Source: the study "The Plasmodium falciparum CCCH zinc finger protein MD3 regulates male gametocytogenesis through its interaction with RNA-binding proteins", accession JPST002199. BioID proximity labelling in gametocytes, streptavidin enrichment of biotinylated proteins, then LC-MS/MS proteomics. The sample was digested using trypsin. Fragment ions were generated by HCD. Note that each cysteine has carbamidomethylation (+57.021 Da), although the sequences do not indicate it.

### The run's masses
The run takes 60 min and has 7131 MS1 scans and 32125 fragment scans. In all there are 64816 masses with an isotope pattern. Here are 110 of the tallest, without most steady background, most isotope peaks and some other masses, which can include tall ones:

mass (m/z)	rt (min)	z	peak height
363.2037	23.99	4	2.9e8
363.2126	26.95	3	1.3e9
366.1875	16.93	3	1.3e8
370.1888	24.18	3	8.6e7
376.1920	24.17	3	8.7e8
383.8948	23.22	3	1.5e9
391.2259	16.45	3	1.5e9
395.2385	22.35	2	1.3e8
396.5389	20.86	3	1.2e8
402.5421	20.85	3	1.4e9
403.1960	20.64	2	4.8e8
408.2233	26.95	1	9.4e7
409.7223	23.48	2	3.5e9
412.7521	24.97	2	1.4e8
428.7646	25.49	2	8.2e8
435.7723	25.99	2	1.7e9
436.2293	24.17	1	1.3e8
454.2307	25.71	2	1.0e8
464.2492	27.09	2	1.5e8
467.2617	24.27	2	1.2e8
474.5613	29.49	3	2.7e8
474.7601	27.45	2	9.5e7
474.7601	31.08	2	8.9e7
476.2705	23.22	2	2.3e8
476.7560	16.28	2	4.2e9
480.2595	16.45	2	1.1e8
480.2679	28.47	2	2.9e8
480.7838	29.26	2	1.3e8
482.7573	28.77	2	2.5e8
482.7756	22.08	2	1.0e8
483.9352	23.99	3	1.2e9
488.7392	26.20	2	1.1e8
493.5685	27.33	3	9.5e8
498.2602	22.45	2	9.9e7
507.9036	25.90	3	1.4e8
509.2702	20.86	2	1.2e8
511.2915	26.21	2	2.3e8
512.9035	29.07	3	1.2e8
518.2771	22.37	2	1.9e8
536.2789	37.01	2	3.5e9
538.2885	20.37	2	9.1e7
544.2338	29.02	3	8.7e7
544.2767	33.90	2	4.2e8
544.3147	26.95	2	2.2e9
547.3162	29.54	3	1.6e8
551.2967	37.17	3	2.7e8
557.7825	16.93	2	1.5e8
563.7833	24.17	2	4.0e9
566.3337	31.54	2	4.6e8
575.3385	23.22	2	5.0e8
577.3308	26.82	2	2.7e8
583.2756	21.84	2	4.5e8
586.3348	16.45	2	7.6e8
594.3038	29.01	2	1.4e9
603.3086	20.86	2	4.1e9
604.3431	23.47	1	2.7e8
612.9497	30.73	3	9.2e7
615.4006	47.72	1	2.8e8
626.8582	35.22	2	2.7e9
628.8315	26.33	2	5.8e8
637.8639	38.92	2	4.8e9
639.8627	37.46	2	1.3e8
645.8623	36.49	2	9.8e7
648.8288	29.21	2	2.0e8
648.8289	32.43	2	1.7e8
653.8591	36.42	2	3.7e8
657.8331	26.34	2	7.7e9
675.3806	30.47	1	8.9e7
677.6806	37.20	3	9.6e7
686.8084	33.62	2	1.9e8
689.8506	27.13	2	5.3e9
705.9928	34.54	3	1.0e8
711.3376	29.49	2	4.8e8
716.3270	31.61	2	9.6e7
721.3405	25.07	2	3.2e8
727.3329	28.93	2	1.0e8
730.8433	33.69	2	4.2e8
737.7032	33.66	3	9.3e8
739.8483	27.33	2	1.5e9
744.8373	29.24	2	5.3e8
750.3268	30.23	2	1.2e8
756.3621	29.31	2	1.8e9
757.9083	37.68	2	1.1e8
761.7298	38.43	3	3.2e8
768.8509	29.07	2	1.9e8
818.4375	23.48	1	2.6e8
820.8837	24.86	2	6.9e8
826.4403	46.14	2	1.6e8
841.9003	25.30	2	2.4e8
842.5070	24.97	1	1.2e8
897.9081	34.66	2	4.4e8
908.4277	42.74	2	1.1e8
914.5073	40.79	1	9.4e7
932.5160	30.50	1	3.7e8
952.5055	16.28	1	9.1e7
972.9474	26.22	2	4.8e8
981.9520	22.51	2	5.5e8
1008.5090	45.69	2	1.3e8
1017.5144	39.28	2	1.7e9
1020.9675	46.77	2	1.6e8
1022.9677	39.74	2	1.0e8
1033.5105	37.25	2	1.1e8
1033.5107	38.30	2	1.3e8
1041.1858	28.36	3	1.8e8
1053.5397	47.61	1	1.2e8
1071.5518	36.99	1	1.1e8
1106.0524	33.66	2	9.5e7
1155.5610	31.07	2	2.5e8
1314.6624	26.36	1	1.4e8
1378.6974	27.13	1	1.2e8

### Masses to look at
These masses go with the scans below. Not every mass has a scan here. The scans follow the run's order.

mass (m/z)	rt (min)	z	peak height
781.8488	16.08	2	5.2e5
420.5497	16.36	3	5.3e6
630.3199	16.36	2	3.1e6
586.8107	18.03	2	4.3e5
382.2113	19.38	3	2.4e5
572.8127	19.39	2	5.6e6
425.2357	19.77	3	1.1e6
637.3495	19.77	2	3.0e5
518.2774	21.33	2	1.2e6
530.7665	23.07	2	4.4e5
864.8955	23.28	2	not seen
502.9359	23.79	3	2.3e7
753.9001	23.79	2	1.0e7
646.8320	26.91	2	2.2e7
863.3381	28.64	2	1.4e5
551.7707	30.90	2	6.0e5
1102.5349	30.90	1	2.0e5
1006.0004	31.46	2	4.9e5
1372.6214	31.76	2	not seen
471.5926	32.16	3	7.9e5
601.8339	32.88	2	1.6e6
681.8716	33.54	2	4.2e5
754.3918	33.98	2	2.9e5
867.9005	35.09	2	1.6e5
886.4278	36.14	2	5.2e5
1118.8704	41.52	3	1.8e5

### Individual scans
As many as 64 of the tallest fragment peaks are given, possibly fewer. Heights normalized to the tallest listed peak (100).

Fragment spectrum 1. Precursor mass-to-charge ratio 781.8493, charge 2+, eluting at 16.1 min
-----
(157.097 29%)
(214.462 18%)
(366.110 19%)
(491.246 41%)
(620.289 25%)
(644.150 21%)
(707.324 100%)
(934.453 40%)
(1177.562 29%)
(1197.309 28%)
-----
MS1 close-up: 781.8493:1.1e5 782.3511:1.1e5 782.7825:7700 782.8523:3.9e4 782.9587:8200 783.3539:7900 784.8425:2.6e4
Identified fragments:
- y4, 491.246
- y5, 620.289
- y6, 707.324
- y8, 934.453
- b2, 157.097
Hits: {"GVNDNENISENTEK": "highly likely, 90%"}

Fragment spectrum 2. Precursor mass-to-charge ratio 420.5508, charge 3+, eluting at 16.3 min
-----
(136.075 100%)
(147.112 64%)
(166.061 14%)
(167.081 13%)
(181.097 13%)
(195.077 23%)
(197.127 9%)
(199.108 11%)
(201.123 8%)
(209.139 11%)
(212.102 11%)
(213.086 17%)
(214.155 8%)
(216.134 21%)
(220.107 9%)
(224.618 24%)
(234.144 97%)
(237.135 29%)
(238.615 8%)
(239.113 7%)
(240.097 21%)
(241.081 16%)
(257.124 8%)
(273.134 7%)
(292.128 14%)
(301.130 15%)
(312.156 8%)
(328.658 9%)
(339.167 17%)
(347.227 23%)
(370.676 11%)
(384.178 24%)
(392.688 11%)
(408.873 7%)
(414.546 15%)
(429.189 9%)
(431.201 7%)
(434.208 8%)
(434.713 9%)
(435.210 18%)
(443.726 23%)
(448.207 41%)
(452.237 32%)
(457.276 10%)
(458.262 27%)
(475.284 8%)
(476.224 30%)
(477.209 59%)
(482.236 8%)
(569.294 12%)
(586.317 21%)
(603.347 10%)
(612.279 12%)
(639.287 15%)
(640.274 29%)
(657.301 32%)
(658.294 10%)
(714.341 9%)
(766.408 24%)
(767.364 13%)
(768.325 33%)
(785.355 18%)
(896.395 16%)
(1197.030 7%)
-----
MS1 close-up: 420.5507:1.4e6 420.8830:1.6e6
Identified fragments:
- y1, 147.112
- y2, 234.144
- y3, 347.227
- y4, 475.284
- y5, 603.347
- y6, 766.408
- y7++, 452.237
- b5, 657.301
- b6, 785.355
- y2-H2O, 216.134
- y4-H2O, 457.276
- y4-NH3, 458.262
- y5-NH3, 586.317
- y7-NH3++, 443.726
- b2-H2O, 240.097
- b2-NH3, 241.081
- b3-H2O, 339.167
- b4-H2O, 476.224
- b4-NH3, 477.209
- b4-H2O++, 238.615
- b5-H2O, 639.287
- b5-NH3, 640.274
- b6-NH3, 768.325
- b6-H2O++, 384.178
- b7-NH3, 896.395
- b7-H2O++, 448.207
- prec-H2O+++, 414.546
- internal-IS, 201.123
- internal-VH-CO, 209.139
- internal-VH, 237.135
- internal-QQ, 257.124
- internal-HY-CO, 273.134
- internal-YQ, 292.128
- internal-HY, 301.130
- internal-HYQ, 429.189
- Y immonium, 136.075
Hits: {"QEVHYQQISK": "almost certain, 99%"}

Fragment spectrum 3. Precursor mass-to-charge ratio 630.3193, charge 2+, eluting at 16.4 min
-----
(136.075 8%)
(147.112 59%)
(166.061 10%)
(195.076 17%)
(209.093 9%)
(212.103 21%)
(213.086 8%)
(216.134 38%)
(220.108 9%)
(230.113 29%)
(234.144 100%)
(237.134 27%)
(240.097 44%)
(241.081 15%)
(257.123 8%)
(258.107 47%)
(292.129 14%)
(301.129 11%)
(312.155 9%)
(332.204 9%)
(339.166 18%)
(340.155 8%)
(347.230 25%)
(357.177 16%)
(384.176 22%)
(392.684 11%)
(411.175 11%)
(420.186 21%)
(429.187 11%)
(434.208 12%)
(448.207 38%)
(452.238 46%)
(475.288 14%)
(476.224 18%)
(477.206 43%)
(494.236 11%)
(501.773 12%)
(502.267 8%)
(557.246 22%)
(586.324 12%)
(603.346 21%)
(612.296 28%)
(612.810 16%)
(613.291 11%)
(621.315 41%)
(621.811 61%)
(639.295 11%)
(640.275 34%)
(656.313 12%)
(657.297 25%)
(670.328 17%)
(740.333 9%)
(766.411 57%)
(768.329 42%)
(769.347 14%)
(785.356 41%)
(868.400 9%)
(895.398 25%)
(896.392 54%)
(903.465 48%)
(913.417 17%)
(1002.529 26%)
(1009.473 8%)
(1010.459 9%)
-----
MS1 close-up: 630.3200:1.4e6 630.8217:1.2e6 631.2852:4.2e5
The same neutral mass as scan 2, in a different charge state and at about the same time. Recurring here: that scan's b6, y1, y2, y3, y4, y5, y6 and y7++.
Identified fragments:
- y1, 147.112
- y2, 234.144
- y3, 347.230
- y4, 475.288
- y5, 603.346
- y6, 766.411
- y7, 903.465
- y7++, 452.238
- y8, 1002.529
- y8++, 501.773
- b2, 258.107
- b3, 357.177
- b4, 494.236
- b5, 657.297
- b6, 785.356
- b7, 913.417
- y2-H2O, 216.134
- y5-NH3, 586.324
- b2-H2O, 240.097
- b2-NH3, 241.081
- b3-H2O, 339.166
- b3-NH3, 340.155
- b4-H2O, 476.224
- b4-NH3, 477.206
- b5-H2O, 639.295
- b5-NH3, 640.275
- b6-NH3, 768.329
- b6-H2O++, 384.176
- b7-H2O, 895.398
- b7-NH3, 896.392
- b7-H2O++, 448.207
- b8-NH3, 1009.473
- a2, 230.113
- prec-H2O++, 621.315
- prec-NH3++, 621.811
- internal-VH, 237.134
- internal-QQ, 257.123
- internal-YQ, 292.129
- internal-HY, 301.129
- internal-YQQ, 420.186
- internal-HYQ, 429.187
- internal-HYQQ, 557.246
- Y immonium, 136.075
Hits: {"QEVHYQQISK": "almost certain, 99%"}

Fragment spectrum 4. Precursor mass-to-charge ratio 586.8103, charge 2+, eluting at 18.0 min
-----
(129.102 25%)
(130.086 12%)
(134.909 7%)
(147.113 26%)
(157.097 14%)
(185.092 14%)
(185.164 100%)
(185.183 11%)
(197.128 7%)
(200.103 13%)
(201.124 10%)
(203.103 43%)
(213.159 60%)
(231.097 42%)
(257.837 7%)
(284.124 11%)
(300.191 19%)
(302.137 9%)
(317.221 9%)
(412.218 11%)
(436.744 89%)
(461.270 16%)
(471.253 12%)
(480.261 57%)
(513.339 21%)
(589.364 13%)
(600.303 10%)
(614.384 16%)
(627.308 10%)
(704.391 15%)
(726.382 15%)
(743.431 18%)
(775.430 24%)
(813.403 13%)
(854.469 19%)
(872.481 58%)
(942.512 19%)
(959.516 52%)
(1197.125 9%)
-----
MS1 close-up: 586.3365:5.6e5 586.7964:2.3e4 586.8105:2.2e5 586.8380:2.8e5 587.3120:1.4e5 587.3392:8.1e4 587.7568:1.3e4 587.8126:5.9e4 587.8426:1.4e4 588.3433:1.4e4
Identified fragments:
- y1, 147.113
- y3, 317.221
- y5, 513.339
- y6, 614.384
- y7, 743.431
- y9, 942.512
- b2, 231.097
- b3, 302.137
- y1-H2O, 129.102
- y1-NH3, 130.086
- y2-NH3, 201.124
- y3-NH3, 300.191
- y8-NH3, 854.469
- b3-H2O, 284.124
- a2, 203.103
Hits: {"TEAQETPVVAK": "almost certain, 99%"}
Looks chimeric with: VLSPADKTNVK/2 at m/z 586.34, with b2 213.159, y4 461.270, y5 589.364, y6 704.391, y7 775.430, y8 872.481, y9 959.516

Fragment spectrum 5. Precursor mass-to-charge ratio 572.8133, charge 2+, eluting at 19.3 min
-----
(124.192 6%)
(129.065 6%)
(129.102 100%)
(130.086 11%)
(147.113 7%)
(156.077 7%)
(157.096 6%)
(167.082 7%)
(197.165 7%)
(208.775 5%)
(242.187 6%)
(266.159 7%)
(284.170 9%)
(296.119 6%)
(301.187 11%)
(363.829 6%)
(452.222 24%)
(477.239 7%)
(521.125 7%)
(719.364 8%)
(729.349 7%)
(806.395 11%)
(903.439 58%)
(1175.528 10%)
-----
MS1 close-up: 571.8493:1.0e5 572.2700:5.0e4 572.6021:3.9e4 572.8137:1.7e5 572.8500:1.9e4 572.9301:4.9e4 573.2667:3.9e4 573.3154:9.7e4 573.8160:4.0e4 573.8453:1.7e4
Identified fragments:
- y1, 147.113
- y4, 477.239
- y6, 719.364
- y7, 806.395
- y8, 903.439
- y8++, 452.222
- b2, 242.187
- y1-H2O, 129.102
- y1-NH3, 130.086
Hits: {"KIPSIEDSQK": "almost certain, 99%"}

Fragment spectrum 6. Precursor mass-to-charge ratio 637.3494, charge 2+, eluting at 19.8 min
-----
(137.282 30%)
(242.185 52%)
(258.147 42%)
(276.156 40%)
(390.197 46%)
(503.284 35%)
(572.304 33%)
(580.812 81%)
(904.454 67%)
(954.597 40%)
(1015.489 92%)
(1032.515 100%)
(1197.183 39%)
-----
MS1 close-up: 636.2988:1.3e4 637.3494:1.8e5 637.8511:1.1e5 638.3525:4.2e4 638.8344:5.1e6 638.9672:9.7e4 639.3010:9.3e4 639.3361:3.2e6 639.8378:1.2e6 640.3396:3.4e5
Identified fragments:
- y2, 276.156
- y3, 390.197
- y4, 503.284
- y7, 904.454
- y8, 1032.515
- y9++, 580.812
- b2, 242.185
- y2-H2O, 258.147
- y8-NH3, 1015.489
- y9-NH3++, 572.304
Hits: {"IKQCQLLNEK": "almost certain, 99%"}

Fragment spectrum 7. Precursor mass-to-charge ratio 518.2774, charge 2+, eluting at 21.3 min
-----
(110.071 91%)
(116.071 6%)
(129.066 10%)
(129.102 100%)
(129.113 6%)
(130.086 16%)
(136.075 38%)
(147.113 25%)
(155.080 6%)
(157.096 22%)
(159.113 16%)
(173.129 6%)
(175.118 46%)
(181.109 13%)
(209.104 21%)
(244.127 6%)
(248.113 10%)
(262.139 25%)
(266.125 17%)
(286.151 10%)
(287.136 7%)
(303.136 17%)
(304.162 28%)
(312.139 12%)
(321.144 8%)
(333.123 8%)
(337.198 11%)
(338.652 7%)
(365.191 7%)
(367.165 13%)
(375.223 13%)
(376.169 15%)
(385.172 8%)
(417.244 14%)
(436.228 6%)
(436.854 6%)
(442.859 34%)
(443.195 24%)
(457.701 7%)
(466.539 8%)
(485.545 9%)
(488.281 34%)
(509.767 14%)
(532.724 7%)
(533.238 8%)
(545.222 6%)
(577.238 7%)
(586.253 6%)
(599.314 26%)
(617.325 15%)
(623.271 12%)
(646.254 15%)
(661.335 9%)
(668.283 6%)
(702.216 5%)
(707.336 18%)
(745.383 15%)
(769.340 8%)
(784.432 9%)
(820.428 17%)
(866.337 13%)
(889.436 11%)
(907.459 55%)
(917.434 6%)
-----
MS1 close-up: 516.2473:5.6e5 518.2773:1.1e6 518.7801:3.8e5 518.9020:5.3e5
Identified fragments:
- y1, 147.113
- y2, 262.139
- y3, 375.223
- y6, 707.336
- y7, 820.428
- y8, 907.459
- b6, 661.335
- b8, 889.436
- y1-H2O, 129.102
- y1-NH3, 130.086
- y2-H2O, 244.127
- b8-H2O++, 436.228
- prec-NH3++, 509.767
- internal-SNM, 333.123
Hits: {"KSLSNMLDK": "almost certain, 99%"}

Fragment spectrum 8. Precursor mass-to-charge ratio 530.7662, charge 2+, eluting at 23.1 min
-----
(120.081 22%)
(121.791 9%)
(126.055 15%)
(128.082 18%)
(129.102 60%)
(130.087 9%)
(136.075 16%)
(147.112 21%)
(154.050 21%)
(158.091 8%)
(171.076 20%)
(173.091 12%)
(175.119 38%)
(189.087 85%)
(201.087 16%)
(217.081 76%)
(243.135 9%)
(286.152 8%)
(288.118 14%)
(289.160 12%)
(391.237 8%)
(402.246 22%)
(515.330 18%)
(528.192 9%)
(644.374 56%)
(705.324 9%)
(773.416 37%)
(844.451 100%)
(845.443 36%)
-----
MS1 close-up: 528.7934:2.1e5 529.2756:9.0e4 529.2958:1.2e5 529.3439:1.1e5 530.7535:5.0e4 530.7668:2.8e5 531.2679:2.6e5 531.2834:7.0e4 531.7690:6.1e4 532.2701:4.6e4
Identified fragments:
- y1, 175.119
- y2, 289.160
- y3, 402.246
- y4, 515.330
- y5, 644.374
- y6, 773.416
- y7, 844.451
- b2, 217.081
- b3, 288.118
- y1-NH3, 158.091
- b5-H2O, 528.192
- a2, 189.087
- internal-EA-CO, 173.091
- internal-EA, 201.087
- internal-EI, 243.135
Hits: {"SEAEEILNR": "almost certain, 99%"}

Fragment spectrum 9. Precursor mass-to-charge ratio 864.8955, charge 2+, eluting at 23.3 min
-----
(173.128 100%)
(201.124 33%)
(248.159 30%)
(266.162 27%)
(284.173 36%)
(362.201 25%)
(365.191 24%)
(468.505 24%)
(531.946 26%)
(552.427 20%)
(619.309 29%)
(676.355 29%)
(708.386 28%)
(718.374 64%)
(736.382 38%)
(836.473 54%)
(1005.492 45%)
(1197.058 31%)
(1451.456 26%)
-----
Identified fragments:
- y2, 248.159
- y3, 362.201
- y6, 676.355
- y9, 1005.492
- b2, 201.124
- a2, 173.128
Hits: {"SIYDNMNSQSNLNTK": "highly likely, 90%"}

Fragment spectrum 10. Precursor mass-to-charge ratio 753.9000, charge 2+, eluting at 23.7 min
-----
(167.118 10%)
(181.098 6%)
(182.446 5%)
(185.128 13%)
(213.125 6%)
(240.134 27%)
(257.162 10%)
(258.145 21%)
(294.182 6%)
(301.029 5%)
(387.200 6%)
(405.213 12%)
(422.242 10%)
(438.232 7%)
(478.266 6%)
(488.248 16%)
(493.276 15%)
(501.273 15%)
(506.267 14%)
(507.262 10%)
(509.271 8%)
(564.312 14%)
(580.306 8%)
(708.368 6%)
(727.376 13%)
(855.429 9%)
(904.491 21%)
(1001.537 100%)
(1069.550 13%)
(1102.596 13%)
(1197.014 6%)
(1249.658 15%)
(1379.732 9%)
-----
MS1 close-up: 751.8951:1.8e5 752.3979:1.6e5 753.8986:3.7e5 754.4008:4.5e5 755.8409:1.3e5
Identified fragments:
- y3, 438.232
- y4, 509.271
- y5, 580.306
- y6, 708.368
- y8, 904.491
- y9, 1001.537
- y9++, 501.273
- y10, 1102.596
- y11, 1249.658
- b2, 258.145
- b3, 405.213
- b4, 506.267
- b10, 1069.550
- y2-H2O, 257.162
- b2-H2O, 240.134
- b3-H2O, 387.200
- b4-H2O, 488.248
- a4, 478.266
- internal-PPV, 294.182
- internal-PPVQ, 422.242
- internal-PPVQA, 493.276
- internal-PPVQAA, 564.312
Hits: {"KEFTPPVQAAYQK": "almost certain, 98%"}

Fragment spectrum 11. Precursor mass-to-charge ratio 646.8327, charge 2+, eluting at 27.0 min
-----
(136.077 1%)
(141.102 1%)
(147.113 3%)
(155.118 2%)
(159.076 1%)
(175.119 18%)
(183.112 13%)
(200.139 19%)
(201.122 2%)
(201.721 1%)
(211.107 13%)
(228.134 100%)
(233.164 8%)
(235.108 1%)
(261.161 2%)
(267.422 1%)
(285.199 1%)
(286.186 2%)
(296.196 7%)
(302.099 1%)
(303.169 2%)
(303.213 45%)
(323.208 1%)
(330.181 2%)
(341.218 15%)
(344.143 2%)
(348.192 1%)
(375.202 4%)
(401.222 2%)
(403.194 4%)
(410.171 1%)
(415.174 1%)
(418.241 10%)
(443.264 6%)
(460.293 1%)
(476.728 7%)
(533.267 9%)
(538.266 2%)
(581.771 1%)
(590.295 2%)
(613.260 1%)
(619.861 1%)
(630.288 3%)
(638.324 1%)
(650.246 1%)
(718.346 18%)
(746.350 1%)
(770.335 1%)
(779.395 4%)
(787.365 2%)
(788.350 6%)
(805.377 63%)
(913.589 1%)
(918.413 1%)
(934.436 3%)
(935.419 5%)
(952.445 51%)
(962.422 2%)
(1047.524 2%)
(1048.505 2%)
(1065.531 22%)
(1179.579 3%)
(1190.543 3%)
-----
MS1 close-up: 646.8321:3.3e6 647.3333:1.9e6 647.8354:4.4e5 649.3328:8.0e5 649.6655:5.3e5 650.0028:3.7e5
Identified fragments: -
Hits: unassigned

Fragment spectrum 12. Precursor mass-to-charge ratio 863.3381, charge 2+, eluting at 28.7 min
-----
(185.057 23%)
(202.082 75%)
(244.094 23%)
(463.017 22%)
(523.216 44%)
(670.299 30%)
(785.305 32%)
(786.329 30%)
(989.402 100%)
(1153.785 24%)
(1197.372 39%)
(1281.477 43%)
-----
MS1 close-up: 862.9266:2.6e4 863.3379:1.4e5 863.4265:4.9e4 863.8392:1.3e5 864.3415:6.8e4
Identified fragments:
- y4, 523.216
- y6, 785.305
- y8, 989.402
- b2, 202.082
- b2-NH3, 185.057
- internal-NE, 244.094
Hits: {"SNENYEGFDFCSEK": "highly likely, 90%"}

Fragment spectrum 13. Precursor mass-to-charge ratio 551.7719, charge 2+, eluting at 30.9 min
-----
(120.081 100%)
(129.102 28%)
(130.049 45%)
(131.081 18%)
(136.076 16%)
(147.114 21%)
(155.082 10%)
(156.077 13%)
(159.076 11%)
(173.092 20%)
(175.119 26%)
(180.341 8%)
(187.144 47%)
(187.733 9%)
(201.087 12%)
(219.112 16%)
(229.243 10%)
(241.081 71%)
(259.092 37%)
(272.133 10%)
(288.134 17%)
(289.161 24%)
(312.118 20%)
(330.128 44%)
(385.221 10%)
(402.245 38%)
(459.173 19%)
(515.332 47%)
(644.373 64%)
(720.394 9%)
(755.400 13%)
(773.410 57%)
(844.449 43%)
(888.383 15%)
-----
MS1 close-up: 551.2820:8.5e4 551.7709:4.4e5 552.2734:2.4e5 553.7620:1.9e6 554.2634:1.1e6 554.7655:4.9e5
Compared with scan 8, this peptide measures about 42.01 Da heavier. Shared peaks include that scan's y1, y2, y3, y4, y5, y6 and y7. Shifted by that mass: that scan's b2 to 259.092, b3 to 330.128.
Identified fragments:
- y1, 175.119
- y2, 289.161
- y3, 402.245
- y4, 515.332
- y5, 644.373
- y6, 773.410
- y7, 844.449
- b1, 130.049
- b2, 259.092
- b3, 330.128
- b4, 459.173
- y2-NH3, 272.133
- y3-NH3, 385.221
- y6-H2O, 755.400
- b2-H2O, 241.081
- b3-H2O, 312.118
- internal-EA-CO, 173.092
- internal-EA, 201.087
Hits: {"[Acetyl]-SEAEEILNR": "almost certain, 99%"}

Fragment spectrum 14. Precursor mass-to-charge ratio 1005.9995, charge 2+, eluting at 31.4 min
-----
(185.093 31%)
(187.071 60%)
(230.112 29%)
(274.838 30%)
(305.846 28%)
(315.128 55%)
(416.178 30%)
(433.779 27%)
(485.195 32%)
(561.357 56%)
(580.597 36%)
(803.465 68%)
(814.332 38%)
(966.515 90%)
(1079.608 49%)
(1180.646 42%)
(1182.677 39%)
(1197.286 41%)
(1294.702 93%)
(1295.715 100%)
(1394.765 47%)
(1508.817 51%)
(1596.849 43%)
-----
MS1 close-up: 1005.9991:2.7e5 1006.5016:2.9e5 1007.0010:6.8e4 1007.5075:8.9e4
Identified fragments:
- y5, 561.357
- y7, 803.465
- y8, 966.515
- y9, 1079.608
- y10, 1180.646
- y11, 1294.702
- y13, 1508.817
- b2, 187.071
- b3, 315.128
- b4, 416.178
- b5-H2O, 485.195
- b8-NH3, 814.332
- internal-QT, 230.112
- y11 isotope, 1295.715
Hits: {"GEQTSDVNTLYNQSTILK": "almost certain, 99%"}

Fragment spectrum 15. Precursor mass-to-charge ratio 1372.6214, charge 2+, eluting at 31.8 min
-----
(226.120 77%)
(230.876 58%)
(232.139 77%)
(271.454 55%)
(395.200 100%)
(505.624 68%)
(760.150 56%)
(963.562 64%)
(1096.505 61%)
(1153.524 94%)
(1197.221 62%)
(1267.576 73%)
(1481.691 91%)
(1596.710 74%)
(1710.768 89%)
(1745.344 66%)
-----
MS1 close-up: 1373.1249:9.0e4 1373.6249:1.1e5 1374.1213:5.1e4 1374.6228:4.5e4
Identified fragments:
- y2, 232.139
- y3, 395.200
- y11, 1096.505
- y12, 1153.524
- y13, 1267.576
- y15, 1481.691
- y16, 1596.710
- y18, 1710.768
Hits: {"IIPQFM[Oxidation]CQGGDITNGNGSGGESIYGR": "highly likely, 90%"}

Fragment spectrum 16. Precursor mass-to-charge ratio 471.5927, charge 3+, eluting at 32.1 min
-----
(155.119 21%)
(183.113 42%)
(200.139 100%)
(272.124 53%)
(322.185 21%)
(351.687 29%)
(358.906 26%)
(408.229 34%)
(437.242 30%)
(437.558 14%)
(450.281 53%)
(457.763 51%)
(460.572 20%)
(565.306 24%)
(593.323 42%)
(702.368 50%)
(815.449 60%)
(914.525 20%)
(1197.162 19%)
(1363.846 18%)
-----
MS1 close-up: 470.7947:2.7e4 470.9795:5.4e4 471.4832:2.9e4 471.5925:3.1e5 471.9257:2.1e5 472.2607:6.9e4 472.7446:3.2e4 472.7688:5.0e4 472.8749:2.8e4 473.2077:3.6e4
Identified fragments:
- y3, 450.281
- y4, 565.306
- y5, 702.368
- y5++, 351.687
- y6, 815.449
- y6++, 408.229
- y7, 914.525
- y7++, 457.763
- y10++, 593.323
- a2, 200.139
- internal-GDV, 272.124
Hits: {"NLGDVVLHDFRK": "almost certain, 99%"}

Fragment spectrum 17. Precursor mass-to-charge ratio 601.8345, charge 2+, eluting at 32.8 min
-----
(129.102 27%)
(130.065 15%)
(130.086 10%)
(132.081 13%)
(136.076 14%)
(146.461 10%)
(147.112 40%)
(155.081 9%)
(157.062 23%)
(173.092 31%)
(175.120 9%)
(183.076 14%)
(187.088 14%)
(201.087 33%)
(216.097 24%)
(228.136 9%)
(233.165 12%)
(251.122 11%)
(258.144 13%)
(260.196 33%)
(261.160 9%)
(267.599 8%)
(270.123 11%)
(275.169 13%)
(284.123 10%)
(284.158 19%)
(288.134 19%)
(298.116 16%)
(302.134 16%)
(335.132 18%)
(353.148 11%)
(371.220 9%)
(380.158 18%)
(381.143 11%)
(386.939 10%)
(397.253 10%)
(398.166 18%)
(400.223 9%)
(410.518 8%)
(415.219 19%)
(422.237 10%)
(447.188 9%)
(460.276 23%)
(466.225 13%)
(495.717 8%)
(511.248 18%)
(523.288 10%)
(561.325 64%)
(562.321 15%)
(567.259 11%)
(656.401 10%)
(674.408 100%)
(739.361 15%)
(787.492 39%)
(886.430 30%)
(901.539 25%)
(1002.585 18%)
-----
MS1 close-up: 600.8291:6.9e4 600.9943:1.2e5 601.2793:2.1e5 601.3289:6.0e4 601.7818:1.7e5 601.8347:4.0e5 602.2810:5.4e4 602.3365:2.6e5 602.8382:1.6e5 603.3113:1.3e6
Identified fragments:
- y1, 147.112
- y2, 260.196
- y4, 460.276
- y5, 561.325
- y6, 674.408
- y7, 787.492
- y8, 901.539
- y9, 1002.585
- b2, 201.087
- b3, 302.134
- y1-H2O, 129.102
- y1-NH3, 130.086
- y6-H2O, 656.401
- b2-H2O, 183.076
- b3-H2O, 284.123
- b4-H2O, 398.166
- b5-H2O, 511.248
- a2, 173.092
- internal-TN, 216.097
- internal-NI, 228.136
- internal-LTAE, 415.219
Hits: {"EATNILTAELK": "almost certain, 99%"}
Looks chimeric with: EWFSETFQK/2 at m/z 601.28, with y2 275.169, y3 422.237, y4 523.288, y6 739.361, y7 886.430

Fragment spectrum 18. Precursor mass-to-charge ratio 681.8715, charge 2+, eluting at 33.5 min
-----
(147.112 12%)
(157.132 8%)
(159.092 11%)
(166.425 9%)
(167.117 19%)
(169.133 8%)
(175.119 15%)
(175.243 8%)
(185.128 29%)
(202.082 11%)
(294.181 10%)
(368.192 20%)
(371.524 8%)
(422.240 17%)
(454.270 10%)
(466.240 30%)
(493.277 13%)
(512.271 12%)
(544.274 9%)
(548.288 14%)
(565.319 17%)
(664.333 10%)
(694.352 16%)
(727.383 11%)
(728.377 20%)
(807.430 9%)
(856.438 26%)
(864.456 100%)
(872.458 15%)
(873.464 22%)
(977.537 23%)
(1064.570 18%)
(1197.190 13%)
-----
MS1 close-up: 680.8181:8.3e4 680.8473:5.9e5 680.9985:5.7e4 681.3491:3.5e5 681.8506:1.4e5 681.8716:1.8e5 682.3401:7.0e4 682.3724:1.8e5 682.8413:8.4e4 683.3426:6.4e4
Identified fragments:
- y1, 175.119
- y4, 466.240
- y6, 694.352
- y7, 807.430
- y8, 864.456
- y9, 977.537
- y10, 1064.570
- b2, 185.128
- b2-H2O, 167.117
- b4-H2O, 368.192
- a2, 157.132
- internal-NS, 202.082
Hits: {"LANSIGLIDAGYR": "almost certain, 99%"}

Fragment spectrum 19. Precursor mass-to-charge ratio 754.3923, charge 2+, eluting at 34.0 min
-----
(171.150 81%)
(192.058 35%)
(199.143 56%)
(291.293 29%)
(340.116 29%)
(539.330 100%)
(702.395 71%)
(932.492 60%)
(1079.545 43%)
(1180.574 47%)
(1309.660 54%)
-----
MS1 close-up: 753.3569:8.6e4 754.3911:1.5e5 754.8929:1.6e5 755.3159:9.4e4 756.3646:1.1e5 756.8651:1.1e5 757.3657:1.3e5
Identified fragments:
- y5, 539.330
- y6, 702.395
- y8, 932.492
- y9, 1079.545
- y11, 1309.660
- b2, 199.143
- a2, 171.150
Hits: {"VVETFTEYPPLGR": "highly likely, 90%"}

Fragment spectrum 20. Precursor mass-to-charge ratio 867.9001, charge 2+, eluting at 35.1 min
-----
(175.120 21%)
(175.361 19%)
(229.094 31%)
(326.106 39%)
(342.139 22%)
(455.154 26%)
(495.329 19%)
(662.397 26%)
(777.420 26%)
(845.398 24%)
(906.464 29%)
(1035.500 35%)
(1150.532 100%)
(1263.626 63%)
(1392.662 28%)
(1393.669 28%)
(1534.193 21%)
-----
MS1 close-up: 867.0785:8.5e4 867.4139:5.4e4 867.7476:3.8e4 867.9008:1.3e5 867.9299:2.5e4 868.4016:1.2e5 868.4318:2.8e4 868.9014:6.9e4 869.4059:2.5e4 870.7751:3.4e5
Identified fragments:
- y1, 175.120
- y6, 662.397
- y7, 777.420
- y8, 906.464
- y9, 1035.500
- y10, 1150.532
- y11, 1263.626
- y12, 1392.662
- b2, 229.094
- b3-NH3, 326.106
- b4-NH3, 455.154
- y12 isotope, 1393.669
Hits: {"NNNEIDEEDLFGAVR": "almost certain, 99%"}

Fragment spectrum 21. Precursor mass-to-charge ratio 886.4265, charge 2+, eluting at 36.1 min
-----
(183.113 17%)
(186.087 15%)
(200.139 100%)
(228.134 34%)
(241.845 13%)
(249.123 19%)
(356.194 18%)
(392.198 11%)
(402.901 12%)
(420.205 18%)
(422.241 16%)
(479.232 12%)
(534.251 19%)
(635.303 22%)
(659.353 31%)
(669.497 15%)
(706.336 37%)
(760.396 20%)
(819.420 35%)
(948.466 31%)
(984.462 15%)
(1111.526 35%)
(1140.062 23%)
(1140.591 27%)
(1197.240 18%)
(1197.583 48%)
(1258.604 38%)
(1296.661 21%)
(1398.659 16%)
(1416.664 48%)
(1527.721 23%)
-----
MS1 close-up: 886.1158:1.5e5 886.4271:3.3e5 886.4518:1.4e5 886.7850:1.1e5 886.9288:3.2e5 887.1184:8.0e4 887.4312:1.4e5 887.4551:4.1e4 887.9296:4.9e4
Identified fragments:
- y4, 420.205
- y5, 534.251
- y6, 635.303
- y7, 706.336
- y8, 819.420
- y9, 948.466
- y10, 1111.526
- y11, 1258.604
- y13, 1416.664
- b2, 228.134
- b3, 356.194
- y13-H2O, 1398.659
- a2, 200.139
- internal-QG, 186.087
- internal-TF, 249.123
Hits: {"NLQGTFYEIATNASDK": "almost certain, 99%"}

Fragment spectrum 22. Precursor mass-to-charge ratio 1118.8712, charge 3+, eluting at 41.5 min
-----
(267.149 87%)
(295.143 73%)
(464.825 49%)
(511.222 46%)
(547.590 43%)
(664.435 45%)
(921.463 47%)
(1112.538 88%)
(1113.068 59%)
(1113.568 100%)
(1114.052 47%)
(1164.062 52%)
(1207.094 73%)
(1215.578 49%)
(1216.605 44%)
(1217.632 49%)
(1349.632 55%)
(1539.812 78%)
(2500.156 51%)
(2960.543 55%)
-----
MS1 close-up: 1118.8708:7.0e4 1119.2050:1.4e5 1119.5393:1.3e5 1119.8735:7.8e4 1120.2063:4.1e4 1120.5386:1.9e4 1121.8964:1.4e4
Identified fragments: -
Hits: not identified

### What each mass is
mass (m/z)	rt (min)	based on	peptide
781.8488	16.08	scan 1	GVNDNENISENTEK
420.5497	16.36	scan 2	QEVHYQQISK
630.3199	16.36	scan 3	QEVHYQQISK
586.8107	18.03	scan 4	TEAQETPVVAK
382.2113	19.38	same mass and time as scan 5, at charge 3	KIPSIEDSQK
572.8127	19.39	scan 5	KIPSIEDSQK
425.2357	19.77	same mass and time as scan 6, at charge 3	IKQCQLLNEK
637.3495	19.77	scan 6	IKQCQLLNEK
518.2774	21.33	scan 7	KSLSNMLDK
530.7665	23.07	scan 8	SEAEEILNR
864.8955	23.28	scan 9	SIYDNMNSQSNLNTK
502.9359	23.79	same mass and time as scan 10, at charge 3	KEFTPPVQAAYQK
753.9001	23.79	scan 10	KEFTPPVQAAYQK
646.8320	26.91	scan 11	unassigned
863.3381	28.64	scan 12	SNENYEGFDFCSEK
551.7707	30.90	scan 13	[Acetyl]-SEAEEILNR
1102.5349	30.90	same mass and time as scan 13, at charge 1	[Acetyl]-SEAEEILNR
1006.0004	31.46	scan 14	GEQTSDVNTLYNQSTILK
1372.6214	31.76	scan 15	IIPQFM[Oxidation]CQGGDITNGNGSGGESIYGR
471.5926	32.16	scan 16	NLGDVVLHDFRK
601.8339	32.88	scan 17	EATNILTAELK
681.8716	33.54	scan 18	LANSIGLIDAGYR
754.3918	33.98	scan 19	VVETFTEYPPLGR
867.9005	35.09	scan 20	NNNEIDEEDLFGAVR
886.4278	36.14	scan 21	NLQGTFYEIATNASDK
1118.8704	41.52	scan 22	unassigned